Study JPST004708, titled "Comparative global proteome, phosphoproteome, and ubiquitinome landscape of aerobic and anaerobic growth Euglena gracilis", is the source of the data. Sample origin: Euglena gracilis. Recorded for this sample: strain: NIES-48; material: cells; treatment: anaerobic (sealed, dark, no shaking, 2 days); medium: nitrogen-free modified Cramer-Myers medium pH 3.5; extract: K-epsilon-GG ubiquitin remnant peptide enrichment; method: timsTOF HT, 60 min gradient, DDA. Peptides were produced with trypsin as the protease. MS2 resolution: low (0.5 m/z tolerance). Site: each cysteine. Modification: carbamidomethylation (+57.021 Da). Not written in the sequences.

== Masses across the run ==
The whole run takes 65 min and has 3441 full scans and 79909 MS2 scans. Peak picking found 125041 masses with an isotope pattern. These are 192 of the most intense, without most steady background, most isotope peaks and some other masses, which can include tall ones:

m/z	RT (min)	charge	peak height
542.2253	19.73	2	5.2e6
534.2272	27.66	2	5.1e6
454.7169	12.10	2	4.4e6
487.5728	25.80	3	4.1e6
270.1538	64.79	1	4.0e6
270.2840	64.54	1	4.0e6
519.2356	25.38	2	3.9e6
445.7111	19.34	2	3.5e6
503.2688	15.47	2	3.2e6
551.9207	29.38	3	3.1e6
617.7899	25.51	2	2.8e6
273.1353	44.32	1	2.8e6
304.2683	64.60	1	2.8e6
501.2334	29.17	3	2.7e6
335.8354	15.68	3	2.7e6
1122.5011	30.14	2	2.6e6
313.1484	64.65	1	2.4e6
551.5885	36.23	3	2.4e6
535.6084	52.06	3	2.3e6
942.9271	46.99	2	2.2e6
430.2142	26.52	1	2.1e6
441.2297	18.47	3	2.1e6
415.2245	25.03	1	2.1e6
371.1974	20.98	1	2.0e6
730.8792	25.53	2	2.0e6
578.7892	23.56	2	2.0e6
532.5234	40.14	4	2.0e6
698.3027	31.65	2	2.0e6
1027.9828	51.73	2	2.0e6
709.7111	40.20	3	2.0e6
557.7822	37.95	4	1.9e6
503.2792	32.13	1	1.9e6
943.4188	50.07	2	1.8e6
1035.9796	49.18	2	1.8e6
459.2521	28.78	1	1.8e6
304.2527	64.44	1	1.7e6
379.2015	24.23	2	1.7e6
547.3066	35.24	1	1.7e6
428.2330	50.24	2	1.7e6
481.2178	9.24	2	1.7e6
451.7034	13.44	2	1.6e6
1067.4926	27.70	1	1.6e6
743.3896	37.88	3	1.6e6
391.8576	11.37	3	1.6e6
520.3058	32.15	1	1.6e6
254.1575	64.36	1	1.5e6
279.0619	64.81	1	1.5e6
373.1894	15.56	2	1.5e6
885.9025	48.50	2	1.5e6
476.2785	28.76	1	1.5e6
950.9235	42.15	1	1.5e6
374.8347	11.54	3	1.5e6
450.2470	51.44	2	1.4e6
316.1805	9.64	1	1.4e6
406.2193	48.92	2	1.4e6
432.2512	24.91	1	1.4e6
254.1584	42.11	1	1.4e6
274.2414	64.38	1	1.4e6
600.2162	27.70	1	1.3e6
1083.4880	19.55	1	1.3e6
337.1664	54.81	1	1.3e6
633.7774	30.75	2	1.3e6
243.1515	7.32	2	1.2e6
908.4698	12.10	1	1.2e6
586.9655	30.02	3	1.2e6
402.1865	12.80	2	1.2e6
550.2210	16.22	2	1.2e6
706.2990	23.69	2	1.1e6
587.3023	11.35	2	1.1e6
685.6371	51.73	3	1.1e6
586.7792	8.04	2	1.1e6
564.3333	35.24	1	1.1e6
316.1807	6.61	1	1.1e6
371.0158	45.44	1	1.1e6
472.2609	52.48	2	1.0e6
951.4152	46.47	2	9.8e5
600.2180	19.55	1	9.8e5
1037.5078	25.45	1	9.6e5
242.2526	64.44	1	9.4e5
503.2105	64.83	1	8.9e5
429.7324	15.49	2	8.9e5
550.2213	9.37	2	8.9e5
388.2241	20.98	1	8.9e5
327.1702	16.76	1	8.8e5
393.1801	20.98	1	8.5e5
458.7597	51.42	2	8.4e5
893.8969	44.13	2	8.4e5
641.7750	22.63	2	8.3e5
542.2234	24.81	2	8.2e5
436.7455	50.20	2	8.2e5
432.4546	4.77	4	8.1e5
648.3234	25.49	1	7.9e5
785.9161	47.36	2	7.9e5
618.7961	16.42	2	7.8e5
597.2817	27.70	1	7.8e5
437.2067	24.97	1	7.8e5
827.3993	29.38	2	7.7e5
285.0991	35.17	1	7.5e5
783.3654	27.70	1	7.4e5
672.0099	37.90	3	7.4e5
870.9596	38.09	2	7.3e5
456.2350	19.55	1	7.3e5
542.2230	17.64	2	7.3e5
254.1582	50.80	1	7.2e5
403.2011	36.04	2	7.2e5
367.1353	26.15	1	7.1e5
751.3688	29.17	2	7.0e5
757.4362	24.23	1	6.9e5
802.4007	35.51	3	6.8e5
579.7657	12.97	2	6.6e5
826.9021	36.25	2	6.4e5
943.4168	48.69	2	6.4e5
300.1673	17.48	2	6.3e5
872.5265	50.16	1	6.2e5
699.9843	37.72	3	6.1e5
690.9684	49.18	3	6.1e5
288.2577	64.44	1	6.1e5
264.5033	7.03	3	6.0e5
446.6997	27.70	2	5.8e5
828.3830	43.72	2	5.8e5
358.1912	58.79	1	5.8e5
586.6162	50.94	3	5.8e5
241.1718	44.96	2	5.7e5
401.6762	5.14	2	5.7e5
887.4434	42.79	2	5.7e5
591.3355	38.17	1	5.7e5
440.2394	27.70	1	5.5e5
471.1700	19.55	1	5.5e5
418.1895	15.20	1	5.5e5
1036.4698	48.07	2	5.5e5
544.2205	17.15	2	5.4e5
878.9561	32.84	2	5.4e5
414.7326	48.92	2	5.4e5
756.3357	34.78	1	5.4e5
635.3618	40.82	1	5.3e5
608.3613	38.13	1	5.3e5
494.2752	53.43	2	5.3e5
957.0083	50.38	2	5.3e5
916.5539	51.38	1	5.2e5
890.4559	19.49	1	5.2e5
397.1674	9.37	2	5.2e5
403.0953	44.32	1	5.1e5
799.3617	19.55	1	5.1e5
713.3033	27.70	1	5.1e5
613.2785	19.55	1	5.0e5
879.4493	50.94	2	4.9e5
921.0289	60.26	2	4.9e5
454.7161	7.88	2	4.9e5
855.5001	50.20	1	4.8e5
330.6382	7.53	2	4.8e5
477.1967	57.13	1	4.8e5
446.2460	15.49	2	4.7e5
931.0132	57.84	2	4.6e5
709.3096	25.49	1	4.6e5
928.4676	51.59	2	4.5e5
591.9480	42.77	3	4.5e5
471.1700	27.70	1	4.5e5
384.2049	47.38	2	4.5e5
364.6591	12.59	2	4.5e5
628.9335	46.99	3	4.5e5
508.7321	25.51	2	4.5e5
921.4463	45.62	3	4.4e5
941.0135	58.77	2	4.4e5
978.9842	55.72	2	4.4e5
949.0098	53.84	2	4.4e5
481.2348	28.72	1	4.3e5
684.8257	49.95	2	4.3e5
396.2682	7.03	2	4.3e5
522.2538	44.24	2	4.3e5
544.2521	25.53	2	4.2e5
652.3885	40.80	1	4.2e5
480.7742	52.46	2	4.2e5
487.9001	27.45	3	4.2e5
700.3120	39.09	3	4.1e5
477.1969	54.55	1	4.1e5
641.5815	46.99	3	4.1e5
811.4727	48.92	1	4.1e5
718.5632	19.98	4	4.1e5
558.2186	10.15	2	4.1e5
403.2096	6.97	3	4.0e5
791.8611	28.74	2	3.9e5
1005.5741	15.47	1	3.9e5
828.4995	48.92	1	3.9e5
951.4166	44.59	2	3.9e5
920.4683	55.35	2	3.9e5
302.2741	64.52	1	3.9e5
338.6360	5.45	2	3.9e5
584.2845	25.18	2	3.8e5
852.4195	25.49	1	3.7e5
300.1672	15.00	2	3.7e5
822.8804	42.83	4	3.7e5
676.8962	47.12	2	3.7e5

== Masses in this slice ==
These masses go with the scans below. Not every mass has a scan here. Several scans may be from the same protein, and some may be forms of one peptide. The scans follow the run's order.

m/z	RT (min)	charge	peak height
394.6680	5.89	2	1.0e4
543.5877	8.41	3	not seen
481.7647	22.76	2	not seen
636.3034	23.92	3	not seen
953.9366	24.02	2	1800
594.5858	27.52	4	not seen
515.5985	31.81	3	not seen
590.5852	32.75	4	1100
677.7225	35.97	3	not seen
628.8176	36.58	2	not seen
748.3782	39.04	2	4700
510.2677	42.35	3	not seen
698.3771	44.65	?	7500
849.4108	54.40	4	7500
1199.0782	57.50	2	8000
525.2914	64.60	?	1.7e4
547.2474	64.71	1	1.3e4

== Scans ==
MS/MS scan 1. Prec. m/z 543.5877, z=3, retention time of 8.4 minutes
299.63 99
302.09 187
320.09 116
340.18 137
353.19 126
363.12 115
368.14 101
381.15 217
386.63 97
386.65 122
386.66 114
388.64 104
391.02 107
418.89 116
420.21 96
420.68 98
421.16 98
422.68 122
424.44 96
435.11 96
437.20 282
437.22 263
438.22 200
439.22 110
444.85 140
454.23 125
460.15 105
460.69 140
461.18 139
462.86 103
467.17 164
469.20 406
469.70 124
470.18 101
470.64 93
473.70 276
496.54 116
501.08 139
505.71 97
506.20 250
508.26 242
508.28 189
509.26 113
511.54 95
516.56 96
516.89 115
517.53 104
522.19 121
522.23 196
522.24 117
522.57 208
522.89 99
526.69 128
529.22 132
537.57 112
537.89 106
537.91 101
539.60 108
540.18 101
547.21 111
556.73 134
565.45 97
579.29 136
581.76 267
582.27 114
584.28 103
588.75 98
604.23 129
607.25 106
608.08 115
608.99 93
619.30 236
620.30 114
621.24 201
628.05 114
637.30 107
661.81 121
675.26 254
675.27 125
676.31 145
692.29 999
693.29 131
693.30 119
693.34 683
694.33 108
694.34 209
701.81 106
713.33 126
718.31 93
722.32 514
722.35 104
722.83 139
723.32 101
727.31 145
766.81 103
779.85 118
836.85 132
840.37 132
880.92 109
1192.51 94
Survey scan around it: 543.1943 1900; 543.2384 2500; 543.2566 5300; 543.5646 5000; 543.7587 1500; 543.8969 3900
Putative IDs:
* ANSGHPGAPM(ox)GQAPIAH: 99%
From: transketolase (A6YAZ5, Euglena gracilis)
Assignments:
* 340.18 = y(3)
* 420.68 = y(8)++
* 437.20 = y(4)
* 467.17 = b(5)
* 469.20 = y(9)++ or b(10)++
* 508.26 = y(5)
* 547.21 = b(6)-NH3
* 581.76 = y(12)++
* 604.23 = b(7)-NH3
* 619.30 = y(6)-NH3
* 620.30 = y(6)-NH3 iso1
* 621.24 = b(7)
* 692.29 = b(8)
* 693.34 = y(7)
* 694.33 = y(7) iso1
* 701.81 = b(15)++
* 722.32 = y(15)++
* 840.37 = y(8)
* 1192.51 = b(13)

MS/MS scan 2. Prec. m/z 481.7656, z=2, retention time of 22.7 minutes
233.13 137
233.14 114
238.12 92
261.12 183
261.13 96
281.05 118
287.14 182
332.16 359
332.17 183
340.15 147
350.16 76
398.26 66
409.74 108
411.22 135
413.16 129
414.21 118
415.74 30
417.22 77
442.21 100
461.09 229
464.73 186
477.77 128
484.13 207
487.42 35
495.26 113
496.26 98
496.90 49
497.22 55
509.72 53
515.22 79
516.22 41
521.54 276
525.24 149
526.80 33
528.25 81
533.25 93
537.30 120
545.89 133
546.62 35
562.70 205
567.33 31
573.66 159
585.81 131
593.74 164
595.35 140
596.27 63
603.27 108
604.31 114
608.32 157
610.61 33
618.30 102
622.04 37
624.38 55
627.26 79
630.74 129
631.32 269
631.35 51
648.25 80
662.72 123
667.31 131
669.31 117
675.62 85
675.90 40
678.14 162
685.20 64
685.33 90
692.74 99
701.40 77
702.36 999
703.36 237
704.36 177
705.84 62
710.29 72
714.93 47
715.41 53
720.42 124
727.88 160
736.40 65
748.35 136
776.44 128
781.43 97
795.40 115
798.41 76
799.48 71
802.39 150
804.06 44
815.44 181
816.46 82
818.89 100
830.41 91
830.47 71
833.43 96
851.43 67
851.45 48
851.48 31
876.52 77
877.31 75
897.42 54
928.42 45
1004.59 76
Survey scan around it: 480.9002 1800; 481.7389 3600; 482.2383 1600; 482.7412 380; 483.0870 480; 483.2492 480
Putative IDs:
* FLAVDGVNK: 99%
From: transketolase (A6YAZ5, Euglena gracilis)
Assignments:
* 233.13 = a(2)
* 261.12 = y(2) or b(2)
* 332.16 = b(3)
* 417.22 = y(4)
* 515.22 = y(5)-NH3
* 528.25 = b(5)-H2O
* 603.27 = b(6)
* 631.32 = y(6)
* 702.36 = y(7)
* 703.36 = y(7) iso1
* 815.44 = y(8)

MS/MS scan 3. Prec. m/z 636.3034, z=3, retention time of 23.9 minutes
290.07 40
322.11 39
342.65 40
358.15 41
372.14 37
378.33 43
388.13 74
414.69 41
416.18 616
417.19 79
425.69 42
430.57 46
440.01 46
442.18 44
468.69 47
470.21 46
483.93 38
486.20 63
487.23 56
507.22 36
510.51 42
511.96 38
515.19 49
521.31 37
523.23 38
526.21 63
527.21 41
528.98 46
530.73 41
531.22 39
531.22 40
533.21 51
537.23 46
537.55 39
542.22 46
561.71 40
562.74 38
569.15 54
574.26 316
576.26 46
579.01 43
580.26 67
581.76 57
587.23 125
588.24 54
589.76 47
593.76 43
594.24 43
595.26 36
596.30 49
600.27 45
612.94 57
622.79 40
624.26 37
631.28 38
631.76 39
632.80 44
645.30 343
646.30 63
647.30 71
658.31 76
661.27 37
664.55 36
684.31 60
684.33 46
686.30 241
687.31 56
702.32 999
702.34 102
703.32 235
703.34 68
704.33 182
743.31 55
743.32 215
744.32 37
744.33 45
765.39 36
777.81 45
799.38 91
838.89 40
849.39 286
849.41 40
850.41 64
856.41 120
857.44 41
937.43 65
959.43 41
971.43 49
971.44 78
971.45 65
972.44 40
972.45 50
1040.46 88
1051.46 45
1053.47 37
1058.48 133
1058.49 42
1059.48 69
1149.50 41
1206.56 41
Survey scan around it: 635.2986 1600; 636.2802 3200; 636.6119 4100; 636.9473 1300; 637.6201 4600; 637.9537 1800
Putative IDs:
* YSHAQVGIDSFGASAPGDK: 99%
From: transketolase (A6YAZ5, Euglena gracilis)
Assignments:
* 388.13 = b(3)
* 416.18 = y(4)
* 417.19 = y(4) iso1
* 574.26 = y(6)
* 587.23 = b(5)
* 588.24 = b(5) iso1
* 645.30 = y(7)
* 646.30 = y(7) iso1
* 684.31 = y(8)-H2O
* 686.30 = b(6)
* 687.31 = b(6) iso1
* 702.32 = y(8)
* 743.32 = b(7)
* 744.32 = b(7) iso1
* 849.39 = y(9)
* 856.41 = b(8)
* 857.44 = b(8) iso1
* 971.44 = b(9)
* 1040.46 = b(10)-H2O
* 1051.46 = y(11)
* 1058.48 = b(10)

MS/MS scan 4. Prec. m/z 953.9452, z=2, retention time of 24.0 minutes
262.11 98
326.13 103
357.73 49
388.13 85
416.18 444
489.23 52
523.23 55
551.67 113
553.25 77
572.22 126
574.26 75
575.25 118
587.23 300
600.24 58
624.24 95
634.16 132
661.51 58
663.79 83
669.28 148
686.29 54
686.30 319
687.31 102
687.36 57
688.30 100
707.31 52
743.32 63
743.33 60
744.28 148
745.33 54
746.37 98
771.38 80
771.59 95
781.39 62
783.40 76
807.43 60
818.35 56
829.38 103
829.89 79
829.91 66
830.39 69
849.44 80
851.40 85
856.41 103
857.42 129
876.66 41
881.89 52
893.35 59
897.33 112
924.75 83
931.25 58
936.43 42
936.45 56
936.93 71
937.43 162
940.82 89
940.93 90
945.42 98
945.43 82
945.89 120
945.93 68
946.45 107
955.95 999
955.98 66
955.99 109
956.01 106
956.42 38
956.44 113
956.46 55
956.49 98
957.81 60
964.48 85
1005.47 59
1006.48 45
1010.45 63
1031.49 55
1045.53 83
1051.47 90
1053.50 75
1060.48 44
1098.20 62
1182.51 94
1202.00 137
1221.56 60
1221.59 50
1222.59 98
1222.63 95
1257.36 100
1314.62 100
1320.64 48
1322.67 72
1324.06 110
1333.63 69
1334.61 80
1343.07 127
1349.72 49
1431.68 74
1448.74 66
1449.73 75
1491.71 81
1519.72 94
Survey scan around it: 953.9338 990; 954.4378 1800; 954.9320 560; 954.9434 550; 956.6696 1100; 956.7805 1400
Same neutral mass as scan 3, in a different charge state and at about the same time. The peaks in common include that scan's b(5), b(6), b(7), b(8), y(4), y(6), y(9) and y(11).
Putative IDs:
* YSHAQVGIDSFGASAPGDK: 99%
From: transketolase (A6YAZ5, Euglena gracilis)
Assignments:
* 262.11 = y(2)
* 388.13 = b(3)
* 416.18 = y(4)
* 574.26 = y(6)
* 587.23 = b(5)
* 669.28 = b(6)-NH3
* 686.30 = b(6)
* 687.31 = b(6) iso1
* 743.32 = b(7)
* 746.37 = b(15)++
* 849.44 = y(9)
* 856.41 = b(8)
* 936.45 = y(10)
* 1051.47 = y(11)
* 1221.56 = y(13)
* 1320.64 = y(14)
* 1333.63 = b(13)
* 1431.68 = y(15)-NH3
* 1448.74 = y(15)
* 1449.73 = y(15) iso1
* 1491.71 = b(15)
* 1519.72 = y(16)

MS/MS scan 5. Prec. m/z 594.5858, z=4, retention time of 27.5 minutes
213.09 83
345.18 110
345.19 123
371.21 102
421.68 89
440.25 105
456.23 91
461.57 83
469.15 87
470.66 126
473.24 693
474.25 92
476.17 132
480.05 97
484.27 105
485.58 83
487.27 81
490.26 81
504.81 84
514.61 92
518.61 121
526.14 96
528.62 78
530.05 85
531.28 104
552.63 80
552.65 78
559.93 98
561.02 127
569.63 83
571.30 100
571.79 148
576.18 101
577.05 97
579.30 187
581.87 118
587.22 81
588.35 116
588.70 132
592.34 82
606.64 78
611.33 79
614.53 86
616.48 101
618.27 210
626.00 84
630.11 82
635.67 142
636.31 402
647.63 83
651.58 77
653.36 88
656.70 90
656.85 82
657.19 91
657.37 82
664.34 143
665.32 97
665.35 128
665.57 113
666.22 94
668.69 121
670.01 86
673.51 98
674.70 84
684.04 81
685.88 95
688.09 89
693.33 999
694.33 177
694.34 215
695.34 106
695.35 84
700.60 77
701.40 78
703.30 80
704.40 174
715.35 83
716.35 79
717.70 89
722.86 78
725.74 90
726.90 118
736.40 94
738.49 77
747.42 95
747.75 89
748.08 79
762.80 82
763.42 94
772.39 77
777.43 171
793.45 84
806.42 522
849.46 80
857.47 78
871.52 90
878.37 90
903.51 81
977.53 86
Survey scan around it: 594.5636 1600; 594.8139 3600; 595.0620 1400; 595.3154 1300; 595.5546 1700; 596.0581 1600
Putative IDs:
* AEKNKPTLIM(ox)VKTVIGYGAPTK: 99%
From: transketolase (A6YAZ5, Euglena gracilis)
Assignments:
* 345.19 = y(3)
* 456.23 = y(5)-NH3
* 473.24 = y(5)
* 474.25 = y(5) iso1
* 571.30 = b(5)
* 618.27 = y(6)-H2O
* 636.31 = y(6)
* 693.33 = y(7)
* 694.33 = y(7) iso1
* 738.49 = y(14)-H2O++
* 747.42 = y(14)++
* 806.42 = y(8)
* 977.53 = b(9)-H2O

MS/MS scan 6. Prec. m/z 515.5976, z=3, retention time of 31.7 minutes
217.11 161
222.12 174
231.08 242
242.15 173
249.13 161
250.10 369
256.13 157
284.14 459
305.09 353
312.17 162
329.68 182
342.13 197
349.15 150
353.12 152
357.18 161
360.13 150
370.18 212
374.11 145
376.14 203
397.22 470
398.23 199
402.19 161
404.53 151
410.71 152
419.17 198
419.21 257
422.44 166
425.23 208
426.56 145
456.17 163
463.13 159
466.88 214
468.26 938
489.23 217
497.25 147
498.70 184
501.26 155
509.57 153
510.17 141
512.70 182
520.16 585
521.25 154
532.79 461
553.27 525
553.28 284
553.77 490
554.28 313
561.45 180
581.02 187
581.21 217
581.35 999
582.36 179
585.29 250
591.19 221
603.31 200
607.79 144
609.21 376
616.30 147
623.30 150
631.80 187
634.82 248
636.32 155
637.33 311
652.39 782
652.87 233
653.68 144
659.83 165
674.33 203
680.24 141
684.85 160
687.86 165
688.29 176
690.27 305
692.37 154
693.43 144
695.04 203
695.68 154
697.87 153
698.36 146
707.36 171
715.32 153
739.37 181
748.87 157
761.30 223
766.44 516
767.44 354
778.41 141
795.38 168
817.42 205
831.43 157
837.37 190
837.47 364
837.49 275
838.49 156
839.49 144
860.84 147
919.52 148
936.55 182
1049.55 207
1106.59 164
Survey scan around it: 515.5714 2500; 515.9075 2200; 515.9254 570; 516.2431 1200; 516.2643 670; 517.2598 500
Putative IDs:
* EFGM(ox)GAVANALALHK: 99%
From: transketolase (A6YAZ5, Euglena gracilis)
Assignments:
* 249.13 = a(2)
* 284.14 = y(2)
* 397.22 = y(3)
* 419.21 = y(8)++
* 463.13 = b(4)-H2O
* 468.26 = y(4)
* 520.16 = b(5)-H2O
* 521.25 = b(5)-H2O iso1
* 532.79 = y(11)++
* 581.35 = y(5)
* 582.36 = y(5) iso1
* 591.19 = b(6)-H2O
* 609.21 = b(6)
* 634.82 = y(13)++
* 652.39 = y(6)
* 766.44 = y(7)
* 837.47 = y(8)
* 936.55 = y(9)

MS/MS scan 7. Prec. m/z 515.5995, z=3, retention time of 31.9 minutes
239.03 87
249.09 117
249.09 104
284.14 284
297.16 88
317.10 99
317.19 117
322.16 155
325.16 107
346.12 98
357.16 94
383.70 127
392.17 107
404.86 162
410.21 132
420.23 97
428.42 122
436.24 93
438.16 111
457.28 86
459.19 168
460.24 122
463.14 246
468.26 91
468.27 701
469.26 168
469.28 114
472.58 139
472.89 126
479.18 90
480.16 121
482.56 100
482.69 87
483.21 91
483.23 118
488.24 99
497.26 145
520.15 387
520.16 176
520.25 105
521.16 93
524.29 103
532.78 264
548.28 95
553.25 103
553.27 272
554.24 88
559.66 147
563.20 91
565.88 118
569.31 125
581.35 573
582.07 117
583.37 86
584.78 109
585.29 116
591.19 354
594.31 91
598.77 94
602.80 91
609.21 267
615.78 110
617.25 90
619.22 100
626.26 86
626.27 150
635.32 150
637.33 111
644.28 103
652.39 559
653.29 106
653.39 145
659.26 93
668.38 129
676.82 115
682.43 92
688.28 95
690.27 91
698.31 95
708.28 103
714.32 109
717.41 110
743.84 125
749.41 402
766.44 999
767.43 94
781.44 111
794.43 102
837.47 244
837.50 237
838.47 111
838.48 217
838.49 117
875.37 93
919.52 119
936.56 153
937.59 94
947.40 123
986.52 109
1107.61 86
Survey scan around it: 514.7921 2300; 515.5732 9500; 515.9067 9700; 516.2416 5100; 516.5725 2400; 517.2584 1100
The same precursor as scan 6 and at about the same time. The peaks in common include that scan's y(2), y(4), y(5), y(6), y(7), y(8), y(9) and y(11)++.
Putative IDs:
* EFGM(ox)GAVANALALHK: 99%
From: transketolase (A6YAZ5, Euglena gracilis)
Assignments:
* 249.09 = a(2)
* 284.14 = y(2)
* 383.70 = y(7)++
* 463.14 = b(4)-H2O
* 468.27 = y(4)
* 469.26 = y(4) iso1
* 482.69 = b(10)++
* 520.15 = b(5)-H2O
* 532.78 = y(11)++
* 581.35 = y(5)
* 591.19 = b(6)-H2O
* 609.21 = b(6)
* 635.32 = y(6)-NH3 or y(13)++
* 652.39 = y(6)
* 653.29 = y(6) iso1
* 708.28 = b(7)
* 749.41 = y(7)-NH3
* 766.44 = y(7)
* 767.43 = y(7) iso1
* 837.47 = y(8)
* 936.56 = y(9)
* 937.59 = y(9) iso1

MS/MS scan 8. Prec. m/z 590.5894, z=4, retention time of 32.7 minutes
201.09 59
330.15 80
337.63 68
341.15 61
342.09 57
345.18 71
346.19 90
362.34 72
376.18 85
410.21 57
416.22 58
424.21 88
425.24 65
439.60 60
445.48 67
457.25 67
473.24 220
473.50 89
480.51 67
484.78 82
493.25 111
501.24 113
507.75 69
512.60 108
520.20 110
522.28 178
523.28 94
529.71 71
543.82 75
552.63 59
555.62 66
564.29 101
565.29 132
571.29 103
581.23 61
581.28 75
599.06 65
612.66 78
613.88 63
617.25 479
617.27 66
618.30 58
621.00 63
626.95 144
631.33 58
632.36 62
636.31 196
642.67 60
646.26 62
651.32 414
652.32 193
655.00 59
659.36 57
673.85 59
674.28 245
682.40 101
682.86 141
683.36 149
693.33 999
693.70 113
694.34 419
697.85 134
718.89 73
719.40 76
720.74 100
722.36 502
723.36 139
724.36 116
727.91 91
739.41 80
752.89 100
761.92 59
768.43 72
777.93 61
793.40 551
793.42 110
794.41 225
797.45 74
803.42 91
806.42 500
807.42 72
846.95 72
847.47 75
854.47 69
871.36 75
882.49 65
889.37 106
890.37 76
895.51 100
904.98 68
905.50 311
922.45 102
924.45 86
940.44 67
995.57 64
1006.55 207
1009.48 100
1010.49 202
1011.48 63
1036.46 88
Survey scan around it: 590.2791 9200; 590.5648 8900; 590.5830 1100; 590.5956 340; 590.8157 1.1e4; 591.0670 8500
Relative to scan 5, the neutral mass is about 15.99 Da lighter. The peaks in common include scan 5's b(5), y(3), y(5), y(6), y(7) and y(8). Moved by the same mass, divided by the ion's charge: scan 5's y(14)++ to 739.41.
Putative IDs:
* AEKNKPTLIMVKTVIGYGAPTK: 99%
From: transketolase (A6YAZ5, Euglena gracilis)
Assignments:
* 201.09 = b(2)
* 345.18 = y(3)
* 416.22 = y(4)
* 473.24 = y(5)
* 571.29 = b(5)
* 617.25 = y(12)++
* 636.31 = y(6)
* 651.32 = b(6)-NH3
* 652.32 = b(6)-NH3 iso1
* 683.36 = y(13)++
* 693.33 = y(7)
* 720.74 = y(20)+++
* 727.91 = b(13)++
* 739.41 = y(14)++
* 806.42 = y(8)
* 807.42 = y(8) iso1
* 882.49 = b(8)
* 895.51 = y(17)++
* 905.50 = y(9)
* 995.57 = b(9)
* 1006.55 = y(10)

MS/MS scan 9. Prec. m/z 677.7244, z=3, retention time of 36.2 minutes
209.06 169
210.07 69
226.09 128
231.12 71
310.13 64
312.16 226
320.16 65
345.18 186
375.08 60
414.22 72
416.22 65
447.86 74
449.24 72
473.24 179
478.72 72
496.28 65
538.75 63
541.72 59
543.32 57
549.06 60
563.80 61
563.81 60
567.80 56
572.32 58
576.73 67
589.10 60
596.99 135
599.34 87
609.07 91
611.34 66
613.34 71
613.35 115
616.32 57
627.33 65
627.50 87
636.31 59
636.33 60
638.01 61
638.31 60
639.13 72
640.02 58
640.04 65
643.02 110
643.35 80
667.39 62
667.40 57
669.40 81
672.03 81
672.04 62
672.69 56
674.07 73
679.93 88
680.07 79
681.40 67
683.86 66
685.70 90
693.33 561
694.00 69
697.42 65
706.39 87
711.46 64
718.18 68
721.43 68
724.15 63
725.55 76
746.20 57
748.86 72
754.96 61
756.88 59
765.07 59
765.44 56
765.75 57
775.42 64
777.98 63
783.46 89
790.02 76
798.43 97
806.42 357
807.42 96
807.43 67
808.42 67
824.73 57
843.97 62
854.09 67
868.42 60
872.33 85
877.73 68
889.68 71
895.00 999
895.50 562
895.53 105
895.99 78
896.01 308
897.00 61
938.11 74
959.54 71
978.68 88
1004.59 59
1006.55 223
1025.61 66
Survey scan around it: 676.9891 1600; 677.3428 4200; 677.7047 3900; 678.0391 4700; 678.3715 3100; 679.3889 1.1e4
Compared with scan 8, the neutral mass is about 328.18 Da lighter. Shared peaks include scan 8's y(3), y(4), y(5), y(6), y(7), y(8) and y(10). Shifted by that mass: scan 8's b(9) to 667.39 (b(6) here).
Putative IDs:
* NKPTLIMVKTVIGYGAPTK: 99%
From: transketolase (A6YAZ5, Euglena gracilis)
Assignments:
* 209.06 = y(4)++
* 226.09 = b(2)-NH3
* 312.16 = a(3)
* 345.18 = y(3)
* 416.22 = y(4)
* 473.24 = y(5)
* 567.80 = y(11)++
* 596.99 = y(17)+++
* 613.35 = b(11)++
* 636.33 = y(6)
* 667.39 = b(6)
* 672.03 = precursor-H2O+++
* 693.33 = y(7)
* 798.43 = b(7)
* 806.42 = y(8)
* 807.42 = y(8) iso1
* 843.97 = b(16)++
* 895.00 = y(17)++
* 1006.55 = y(10)
* 1025.61 = b(9)

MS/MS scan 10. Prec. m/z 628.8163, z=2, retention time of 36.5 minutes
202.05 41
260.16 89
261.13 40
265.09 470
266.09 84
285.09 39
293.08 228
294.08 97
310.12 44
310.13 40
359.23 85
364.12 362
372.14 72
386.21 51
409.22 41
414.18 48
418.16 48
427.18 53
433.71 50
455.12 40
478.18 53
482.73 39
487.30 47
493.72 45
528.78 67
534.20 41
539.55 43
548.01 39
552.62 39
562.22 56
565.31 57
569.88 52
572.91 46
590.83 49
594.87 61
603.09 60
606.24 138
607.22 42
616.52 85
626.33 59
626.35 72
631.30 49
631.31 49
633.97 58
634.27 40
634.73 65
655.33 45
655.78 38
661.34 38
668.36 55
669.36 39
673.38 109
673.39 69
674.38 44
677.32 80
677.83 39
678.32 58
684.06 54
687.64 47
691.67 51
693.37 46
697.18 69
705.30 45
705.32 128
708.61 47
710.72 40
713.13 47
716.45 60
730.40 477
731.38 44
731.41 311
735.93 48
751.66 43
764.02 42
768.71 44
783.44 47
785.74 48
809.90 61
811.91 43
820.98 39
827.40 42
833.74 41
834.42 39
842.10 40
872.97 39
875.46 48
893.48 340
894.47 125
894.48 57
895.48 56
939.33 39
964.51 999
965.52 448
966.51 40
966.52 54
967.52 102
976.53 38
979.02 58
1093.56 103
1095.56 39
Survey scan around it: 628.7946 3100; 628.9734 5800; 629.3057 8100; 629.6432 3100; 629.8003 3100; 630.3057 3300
Putative IDs:
* YEAYGWQVLK: 99%
From: transketolase (A6YAZ5, Euglena gracilis)
Assignments:
* 260.16 = y(2)
* 265.09 = a(2)
* 293.08 = b(2)
* 359.23 = y(3)
* 364.12 = b(3)
* 487.30 = y(4)
* 673.38 = y(5)
* 730.40 = y(6)
* 731.38 = y(6) iso1
* 893.48 = y(7)
* 894.47 = y(7) iso1
* 964.51 = y(8)
* 965.52 = y(8) iso1
* 1093.56 = y(9)

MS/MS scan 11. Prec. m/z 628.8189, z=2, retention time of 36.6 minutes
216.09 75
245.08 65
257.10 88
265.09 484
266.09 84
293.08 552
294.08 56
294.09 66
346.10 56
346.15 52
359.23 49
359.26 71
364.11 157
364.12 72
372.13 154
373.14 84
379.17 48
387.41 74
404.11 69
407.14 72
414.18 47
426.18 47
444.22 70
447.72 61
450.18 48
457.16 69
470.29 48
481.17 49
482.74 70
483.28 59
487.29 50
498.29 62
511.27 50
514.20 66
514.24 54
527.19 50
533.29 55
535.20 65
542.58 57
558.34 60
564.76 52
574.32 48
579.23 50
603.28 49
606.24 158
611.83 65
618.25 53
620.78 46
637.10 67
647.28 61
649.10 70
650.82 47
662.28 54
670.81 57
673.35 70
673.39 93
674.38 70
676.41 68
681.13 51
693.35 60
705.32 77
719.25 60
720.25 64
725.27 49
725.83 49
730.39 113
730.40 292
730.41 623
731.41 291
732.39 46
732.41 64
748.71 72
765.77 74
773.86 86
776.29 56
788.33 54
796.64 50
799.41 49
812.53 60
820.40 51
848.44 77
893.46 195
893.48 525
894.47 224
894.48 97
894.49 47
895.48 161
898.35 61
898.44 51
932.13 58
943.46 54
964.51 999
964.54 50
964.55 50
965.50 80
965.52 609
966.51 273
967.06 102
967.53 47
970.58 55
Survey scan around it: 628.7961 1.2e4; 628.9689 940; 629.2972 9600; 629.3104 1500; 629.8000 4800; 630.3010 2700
Same precursor as scan 10 and at about the same time. Shared peaks include that scan's b(2), b(3), y(3), y(4), y(5), y(6), y(7) and y(8).
Putative IDs:
* YEAYGWQVLK: 99%
From: transketolase (A6YAZ5, Euglena gracilis)
Assignments:
* 265.09 = a(2)
* 293.08 = b(2)
* 346.10 = b(3)-H2O
* 359.26 = y(3)
* 364.11 = b(3)
* 470.29 = y(4)-NH3
* 487.29 = y(4)
* 527.19 = b(4)
* 673.39 = y(5)
* 730.41 = y(6)
* 731.41 = y(6) iso1
* 893.48 = y(7)
* 894.47 = y(7) iso1
* 898.35 = b(7)
* 964.51 = y(8)

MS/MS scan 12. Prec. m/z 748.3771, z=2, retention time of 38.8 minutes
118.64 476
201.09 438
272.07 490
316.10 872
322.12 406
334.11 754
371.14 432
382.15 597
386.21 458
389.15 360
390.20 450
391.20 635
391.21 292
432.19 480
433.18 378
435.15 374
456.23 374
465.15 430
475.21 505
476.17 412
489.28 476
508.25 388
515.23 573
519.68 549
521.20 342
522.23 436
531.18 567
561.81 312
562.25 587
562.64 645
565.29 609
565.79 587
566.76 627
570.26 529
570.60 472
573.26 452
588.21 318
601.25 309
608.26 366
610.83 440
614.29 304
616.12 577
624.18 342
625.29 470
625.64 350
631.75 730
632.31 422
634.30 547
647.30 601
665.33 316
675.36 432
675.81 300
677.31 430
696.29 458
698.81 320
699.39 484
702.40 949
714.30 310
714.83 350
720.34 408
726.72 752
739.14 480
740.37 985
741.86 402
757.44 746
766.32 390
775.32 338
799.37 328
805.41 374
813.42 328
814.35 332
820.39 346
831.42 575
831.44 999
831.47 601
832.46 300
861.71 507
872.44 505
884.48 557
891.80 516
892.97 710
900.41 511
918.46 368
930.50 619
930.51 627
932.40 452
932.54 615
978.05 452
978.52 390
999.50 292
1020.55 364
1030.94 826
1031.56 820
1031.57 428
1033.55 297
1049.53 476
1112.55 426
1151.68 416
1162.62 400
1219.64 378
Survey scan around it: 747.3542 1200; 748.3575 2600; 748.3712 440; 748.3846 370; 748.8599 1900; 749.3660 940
Putative IDs:
* EFGMTVENVVATAK: 98%
From: transketolase (A6YAZ5, Euglena gracilis)
Assignments:
* 316.10 = b(3)-H2O
* 334.11 = b(3)
* 390.20 = y(4)
* 465.15 = b(4)
* 489.28 = y(5)
* 588.21 = y(6)
* 647.30 = b(6)-H2O
* 665.33 = b(6)
* 702.40 = y(7)
* 831.44 = y(8)
* 930.51 = y(9)
* 1031.56 = y(10)
* 1162.62 = y(11)
* 1219.64 = y(12)

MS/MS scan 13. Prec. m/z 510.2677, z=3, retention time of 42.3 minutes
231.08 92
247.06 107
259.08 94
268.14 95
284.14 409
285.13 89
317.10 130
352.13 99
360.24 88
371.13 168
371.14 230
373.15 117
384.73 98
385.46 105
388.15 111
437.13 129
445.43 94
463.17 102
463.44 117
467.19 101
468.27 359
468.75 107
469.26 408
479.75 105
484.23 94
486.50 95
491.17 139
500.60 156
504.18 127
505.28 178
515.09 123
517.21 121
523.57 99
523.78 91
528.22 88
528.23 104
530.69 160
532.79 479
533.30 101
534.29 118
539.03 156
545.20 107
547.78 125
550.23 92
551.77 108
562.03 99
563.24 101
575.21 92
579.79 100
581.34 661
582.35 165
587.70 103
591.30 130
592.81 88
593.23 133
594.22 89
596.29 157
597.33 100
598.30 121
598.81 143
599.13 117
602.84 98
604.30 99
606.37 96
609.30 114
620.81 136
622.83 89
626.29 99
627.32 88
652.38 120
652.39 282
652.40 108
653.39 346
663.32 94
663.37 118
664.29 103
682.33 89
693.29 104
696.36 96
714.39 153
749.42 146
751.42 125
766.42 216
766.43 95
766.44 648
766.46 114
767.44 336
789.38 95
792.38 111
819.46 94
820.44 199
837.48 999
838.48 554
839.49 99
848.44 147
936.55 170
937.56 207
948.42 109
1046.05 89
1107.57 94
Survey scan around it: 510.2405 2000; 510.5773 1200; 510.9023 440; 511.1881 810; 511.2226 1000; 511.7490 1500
Against scan 6, this peptide measures about 15.99 Da lighter. Recurring here: that scan's y(2), y(4), y(5), y(6), y(7), y(8), y(9) and y(11)++. Shifted by that mass: that scan's b(6) to 593.23.
Putative IDs:
* EFGMGAVANALALHK: 99%
From: transketolase (A6YAZ5, Euglena gracilis)
Assignments:
* 259.08 = b(2)-H2O
* 284.14 = y(2)
* 468.27 = y(4)
* 469.26 = y(9)++
* 532.79 = y(11)++
* 575.21 = b(6)-H2O
* 581.34 = y(5)
* 582.35 = y(5) iso1
* 593.23 = b(6)
* 598.30 = y(12)++
* 652.39 = y(6)
* 766.44 = y(7)
* 837.48 = y(8)
* 838.48 = y(8) iso1
* 936.55 = y(9)
* 948.42 = b(10)

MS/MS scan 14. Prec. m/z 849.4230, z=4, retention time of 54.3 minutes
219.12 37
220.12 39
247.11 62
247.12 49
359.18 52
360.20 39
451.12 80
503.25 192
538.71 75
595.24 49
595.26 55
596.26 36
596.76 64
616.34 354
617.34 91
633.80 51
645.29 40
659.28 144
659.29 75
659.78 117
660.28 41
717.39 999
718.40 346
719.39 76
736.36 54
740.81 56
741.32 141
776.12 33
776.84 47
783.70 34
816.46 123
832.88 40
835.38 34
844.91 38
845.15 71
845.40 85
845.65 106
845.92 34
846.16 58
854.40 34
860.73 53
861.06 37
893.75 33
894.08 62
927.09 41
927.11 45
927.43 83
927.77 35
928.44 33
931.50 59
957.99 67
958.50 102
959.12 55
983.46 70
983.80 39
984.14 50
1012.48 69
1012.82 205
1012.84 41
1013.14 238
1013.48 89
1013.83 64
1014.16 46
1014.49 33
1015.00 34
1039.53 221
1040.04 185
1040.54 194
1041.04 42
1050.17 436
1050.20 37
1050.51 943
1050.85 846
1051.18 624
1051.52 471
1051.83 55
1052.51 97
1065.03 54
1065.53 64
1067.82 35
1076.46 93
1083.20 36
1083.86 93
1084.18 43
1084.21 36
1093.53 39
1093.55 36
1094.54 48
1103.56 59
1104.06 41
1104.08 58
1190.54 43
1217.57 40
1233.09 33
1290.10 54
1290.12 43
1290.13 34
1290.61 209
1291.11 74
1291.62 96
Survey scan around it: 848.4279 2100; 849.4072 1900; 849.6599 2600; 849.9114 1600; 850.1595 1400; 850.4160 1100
Putative IDs:
* FVLSSGHGCMLQYALLHLTGYDDVTLDQLK: 99%
From: transketolase (A6YAZ5, Euglena gracilis)
Assignments:
* 219.12 = a(2)
* 247.11 = b(2)
* 503.25 = y(4)
* 616.34 = y(5)
* 617.34 = y(5) iso1
* 659.28 = b(12)++
* 717.39 = y(6)
* 718.40 = y(6) iso1
* 741.32 = b(13)++ or y(13)++
* 816.46 = y(7)
* 832.88 = b(15)++
* 927.43 = b(9)-H2O or b(25)+++
* 931.50 = y(8)
* 1012.82 = y(27)+++
* 1039.53 = y(18)++
* 1050.51 = y(28)+++
* 1065.03 = b(19)++
* 1076.46 = b(10)
* 1093.53 = b(20)++
* 1103.56 = y(19)++
* 1290.10 = b(23)++

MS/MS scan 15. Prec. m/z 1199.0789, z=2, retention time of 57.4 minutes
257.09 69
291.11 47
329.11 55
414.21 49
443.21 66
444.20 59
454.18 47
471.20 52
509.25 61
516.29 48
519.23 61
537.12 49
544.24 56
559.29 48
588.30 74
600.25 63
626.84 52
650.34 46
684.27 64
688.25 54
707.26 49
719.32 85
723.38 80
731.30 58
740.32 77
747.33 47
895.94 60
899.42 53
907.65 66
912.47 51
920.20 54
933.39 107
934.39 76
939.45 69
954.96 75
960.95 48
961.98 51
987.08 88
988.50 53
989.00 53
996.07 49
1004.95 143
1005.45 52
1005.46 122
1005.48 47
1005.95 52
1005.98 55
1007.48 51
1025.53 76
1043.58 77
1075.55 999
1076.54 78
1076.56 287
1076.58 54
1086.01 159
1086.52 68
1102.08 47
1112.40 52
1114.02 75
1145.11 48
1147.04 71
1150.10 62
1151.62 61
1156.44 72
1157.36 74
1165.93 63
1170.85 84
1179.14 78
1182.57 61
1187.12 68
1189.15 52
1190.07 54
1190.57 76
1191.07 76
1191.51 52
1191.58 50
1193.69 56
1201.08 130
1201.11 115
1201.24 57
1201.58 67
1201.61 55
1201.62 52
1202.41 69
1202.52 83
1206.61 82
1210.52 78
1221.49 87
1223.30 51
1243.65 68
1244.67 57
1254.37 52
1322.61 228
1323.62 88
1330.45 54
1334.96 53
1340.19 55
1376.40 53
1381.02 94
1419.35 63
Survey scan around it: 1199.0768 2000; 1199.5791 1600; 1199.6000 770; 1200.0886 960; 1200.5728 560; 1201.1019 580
Putative IDs:
* NLGWEFGEFEIPEQALNTFR: 90%
From: transketolase (A6YAZ5, Euglena gracilis)
Assignments:
* 257.09 = a(3)
* 443.21 = a(4)
* 454.18 = b(4)-NH3
* 471.20 = b(4)
* 519.23 = y(4)-H2O
* 600.25 = b(5)
* 650.34 = y(5)
* 719.32 = a(6)
* 747.33 = b(6)
* 933.39 = b(8)
* 934.39 = b(8) iso1
* 1075.55 = y(9)
* 1076.54 = y(9) iso1
* 1086.01 = y(18)++
* 1322.61 = b(11)
* 1323.62 = b(11) iso1

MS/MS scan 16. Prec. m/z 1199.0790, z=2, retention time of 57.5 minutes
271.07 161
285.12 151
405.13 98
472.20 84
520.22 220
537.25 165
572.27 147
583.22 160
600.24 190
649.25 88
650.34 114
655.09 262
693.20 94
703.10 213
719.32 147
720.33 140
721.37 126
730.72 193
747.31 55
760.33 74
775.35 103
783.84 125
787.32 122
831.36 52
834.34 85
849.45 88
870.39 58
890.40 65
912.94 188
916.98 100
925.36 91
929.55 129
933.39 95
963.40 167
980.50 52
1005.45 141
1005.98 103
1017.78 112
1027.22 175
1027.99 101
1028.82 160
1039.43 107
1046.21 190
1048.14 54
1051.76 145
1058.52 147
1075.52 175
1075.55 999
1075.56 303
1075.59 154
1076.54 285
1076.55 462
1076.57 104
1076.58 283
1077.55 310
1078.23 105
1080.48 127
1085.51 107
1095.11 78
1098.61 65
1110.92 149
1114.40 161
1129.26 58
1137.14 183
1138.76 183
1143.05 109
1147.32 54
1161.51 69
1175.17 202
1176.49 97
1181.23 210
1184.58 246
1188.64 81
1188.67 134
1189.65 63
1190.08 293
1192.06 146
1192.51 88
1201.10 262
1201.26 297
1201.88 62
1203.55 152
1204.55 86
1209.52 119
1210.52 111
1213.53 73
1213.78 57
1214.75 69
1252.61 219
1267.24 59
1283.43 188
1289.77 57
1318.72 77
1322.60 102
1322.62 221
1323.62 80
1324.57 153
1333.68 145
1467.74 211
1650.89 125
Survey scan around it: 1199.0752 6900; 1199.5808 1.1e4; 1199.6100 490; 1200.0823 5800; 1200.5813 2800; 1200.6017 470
Same precursor as scan 15 and at about the same time. The peaks in common include scan 15's b(5), b(6), b(8), b(11), y(5) and y(9).
Putative IDs:
* NLGWEFGEFEIPEQALNTFR: 99%
From: transketolase (A6YAZ5, Euglena gracilis)
Assignments:
* 285.12 = b(3)
* 405.13 = y(3)-H2O
* 520.22 = y(4)-NH3
* 537.25 = y(4)
* 572.27 = a(5)
* 583.22 = b(5)-NH3
* 600.24 = b(5)
* 650.34 = y(5)
* 719.32 = a(6)
* 747.31 = b(6)
* 787.32 = b(7)-NH3
* 831.36 = y(7)-H2O
* 849.45 = y(7)
* 890.40 = y(15)-H2O++
* 933.39 = b(8)
* 1048.14 = y(17)-H2O++
* 1058.52 = y(9)-NH3
* 1075.55 = y(9)
* 1080.48 = b(9)
* 1085.51 = y(18)++
* 1188.67 = y(10)
* 1189.65 = y(10) iso1
* 1190.08 = precursor-H2O++
* 1192.51 = b(10)-NH3
* 1209.52 = b(10)
* 1210.52 = b(10) iso1
* 1322.62 = b(11)
* 1323.62 = b(11) iso1
* 1650.89 = y(14)

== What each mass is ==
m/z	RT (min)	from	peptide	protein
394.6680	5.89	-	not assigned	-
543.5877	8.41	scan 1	ANSGHPGAPM(ox)GQAPIAH	transketolase (A6YAZ5)
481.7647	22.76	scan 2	FLAVDGVNK	transketolase (A6YAZ5)
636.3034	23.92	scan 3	YSHAQVGIDSFGASAPGDK	transketolase (A6YAZ5)
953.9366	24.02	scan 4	YSHAQVGIDSFGASAPGDK	transketolase (A6YAZ5)
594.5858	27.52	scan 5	AEKNKPTLIM(ox)VKTVIGYGAPTK	transketolase (A6YAZ5)
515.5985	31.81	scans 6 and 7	EFGM(ox)GAVANALALHK	transketolase (A6YAZ5)
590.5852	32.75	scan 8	AEKNKPTLIMVKTVIGYGAPTK	transketolase (A6YAZ5)
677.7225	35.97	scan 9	NKPTLIMVKTVIGYGAPTK	transketolase (A6YAZ5)
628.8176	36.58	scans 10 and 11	YEAYGWQVLK	transketolase (A6YAZ5)
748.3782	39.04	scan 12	EFGMTVENVVATAK	transketolase (A6YAZ5)
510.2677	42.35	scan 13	EFGMGAVANALALHK	transketolase (A6YAZ5)
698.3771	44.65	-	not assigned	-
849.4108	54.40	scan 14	FVLSSGHGCMLQYALLHLTGYDDVTLDQLK	transketolase (A6YAZ5)
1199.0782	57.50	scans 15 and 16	NLGWEFGEFEIPEQALNTFR	transketolase (A6YAZ5)
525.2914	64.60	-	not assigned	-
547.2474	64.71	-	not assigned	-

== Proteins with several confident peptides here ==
- Scans 1, 2, 3, 4, 5, 6, 7, 8, 9, 10, 11, 12, 13, 14, 15 and 16: 10 peptides of transketolase (A6YAZ5, Euglena gracilis). These scans cover residues 172-197, 219-248, 365-374, 394-415, 437-456, 571-585, 793-811 and 815-828 of its 831 residues.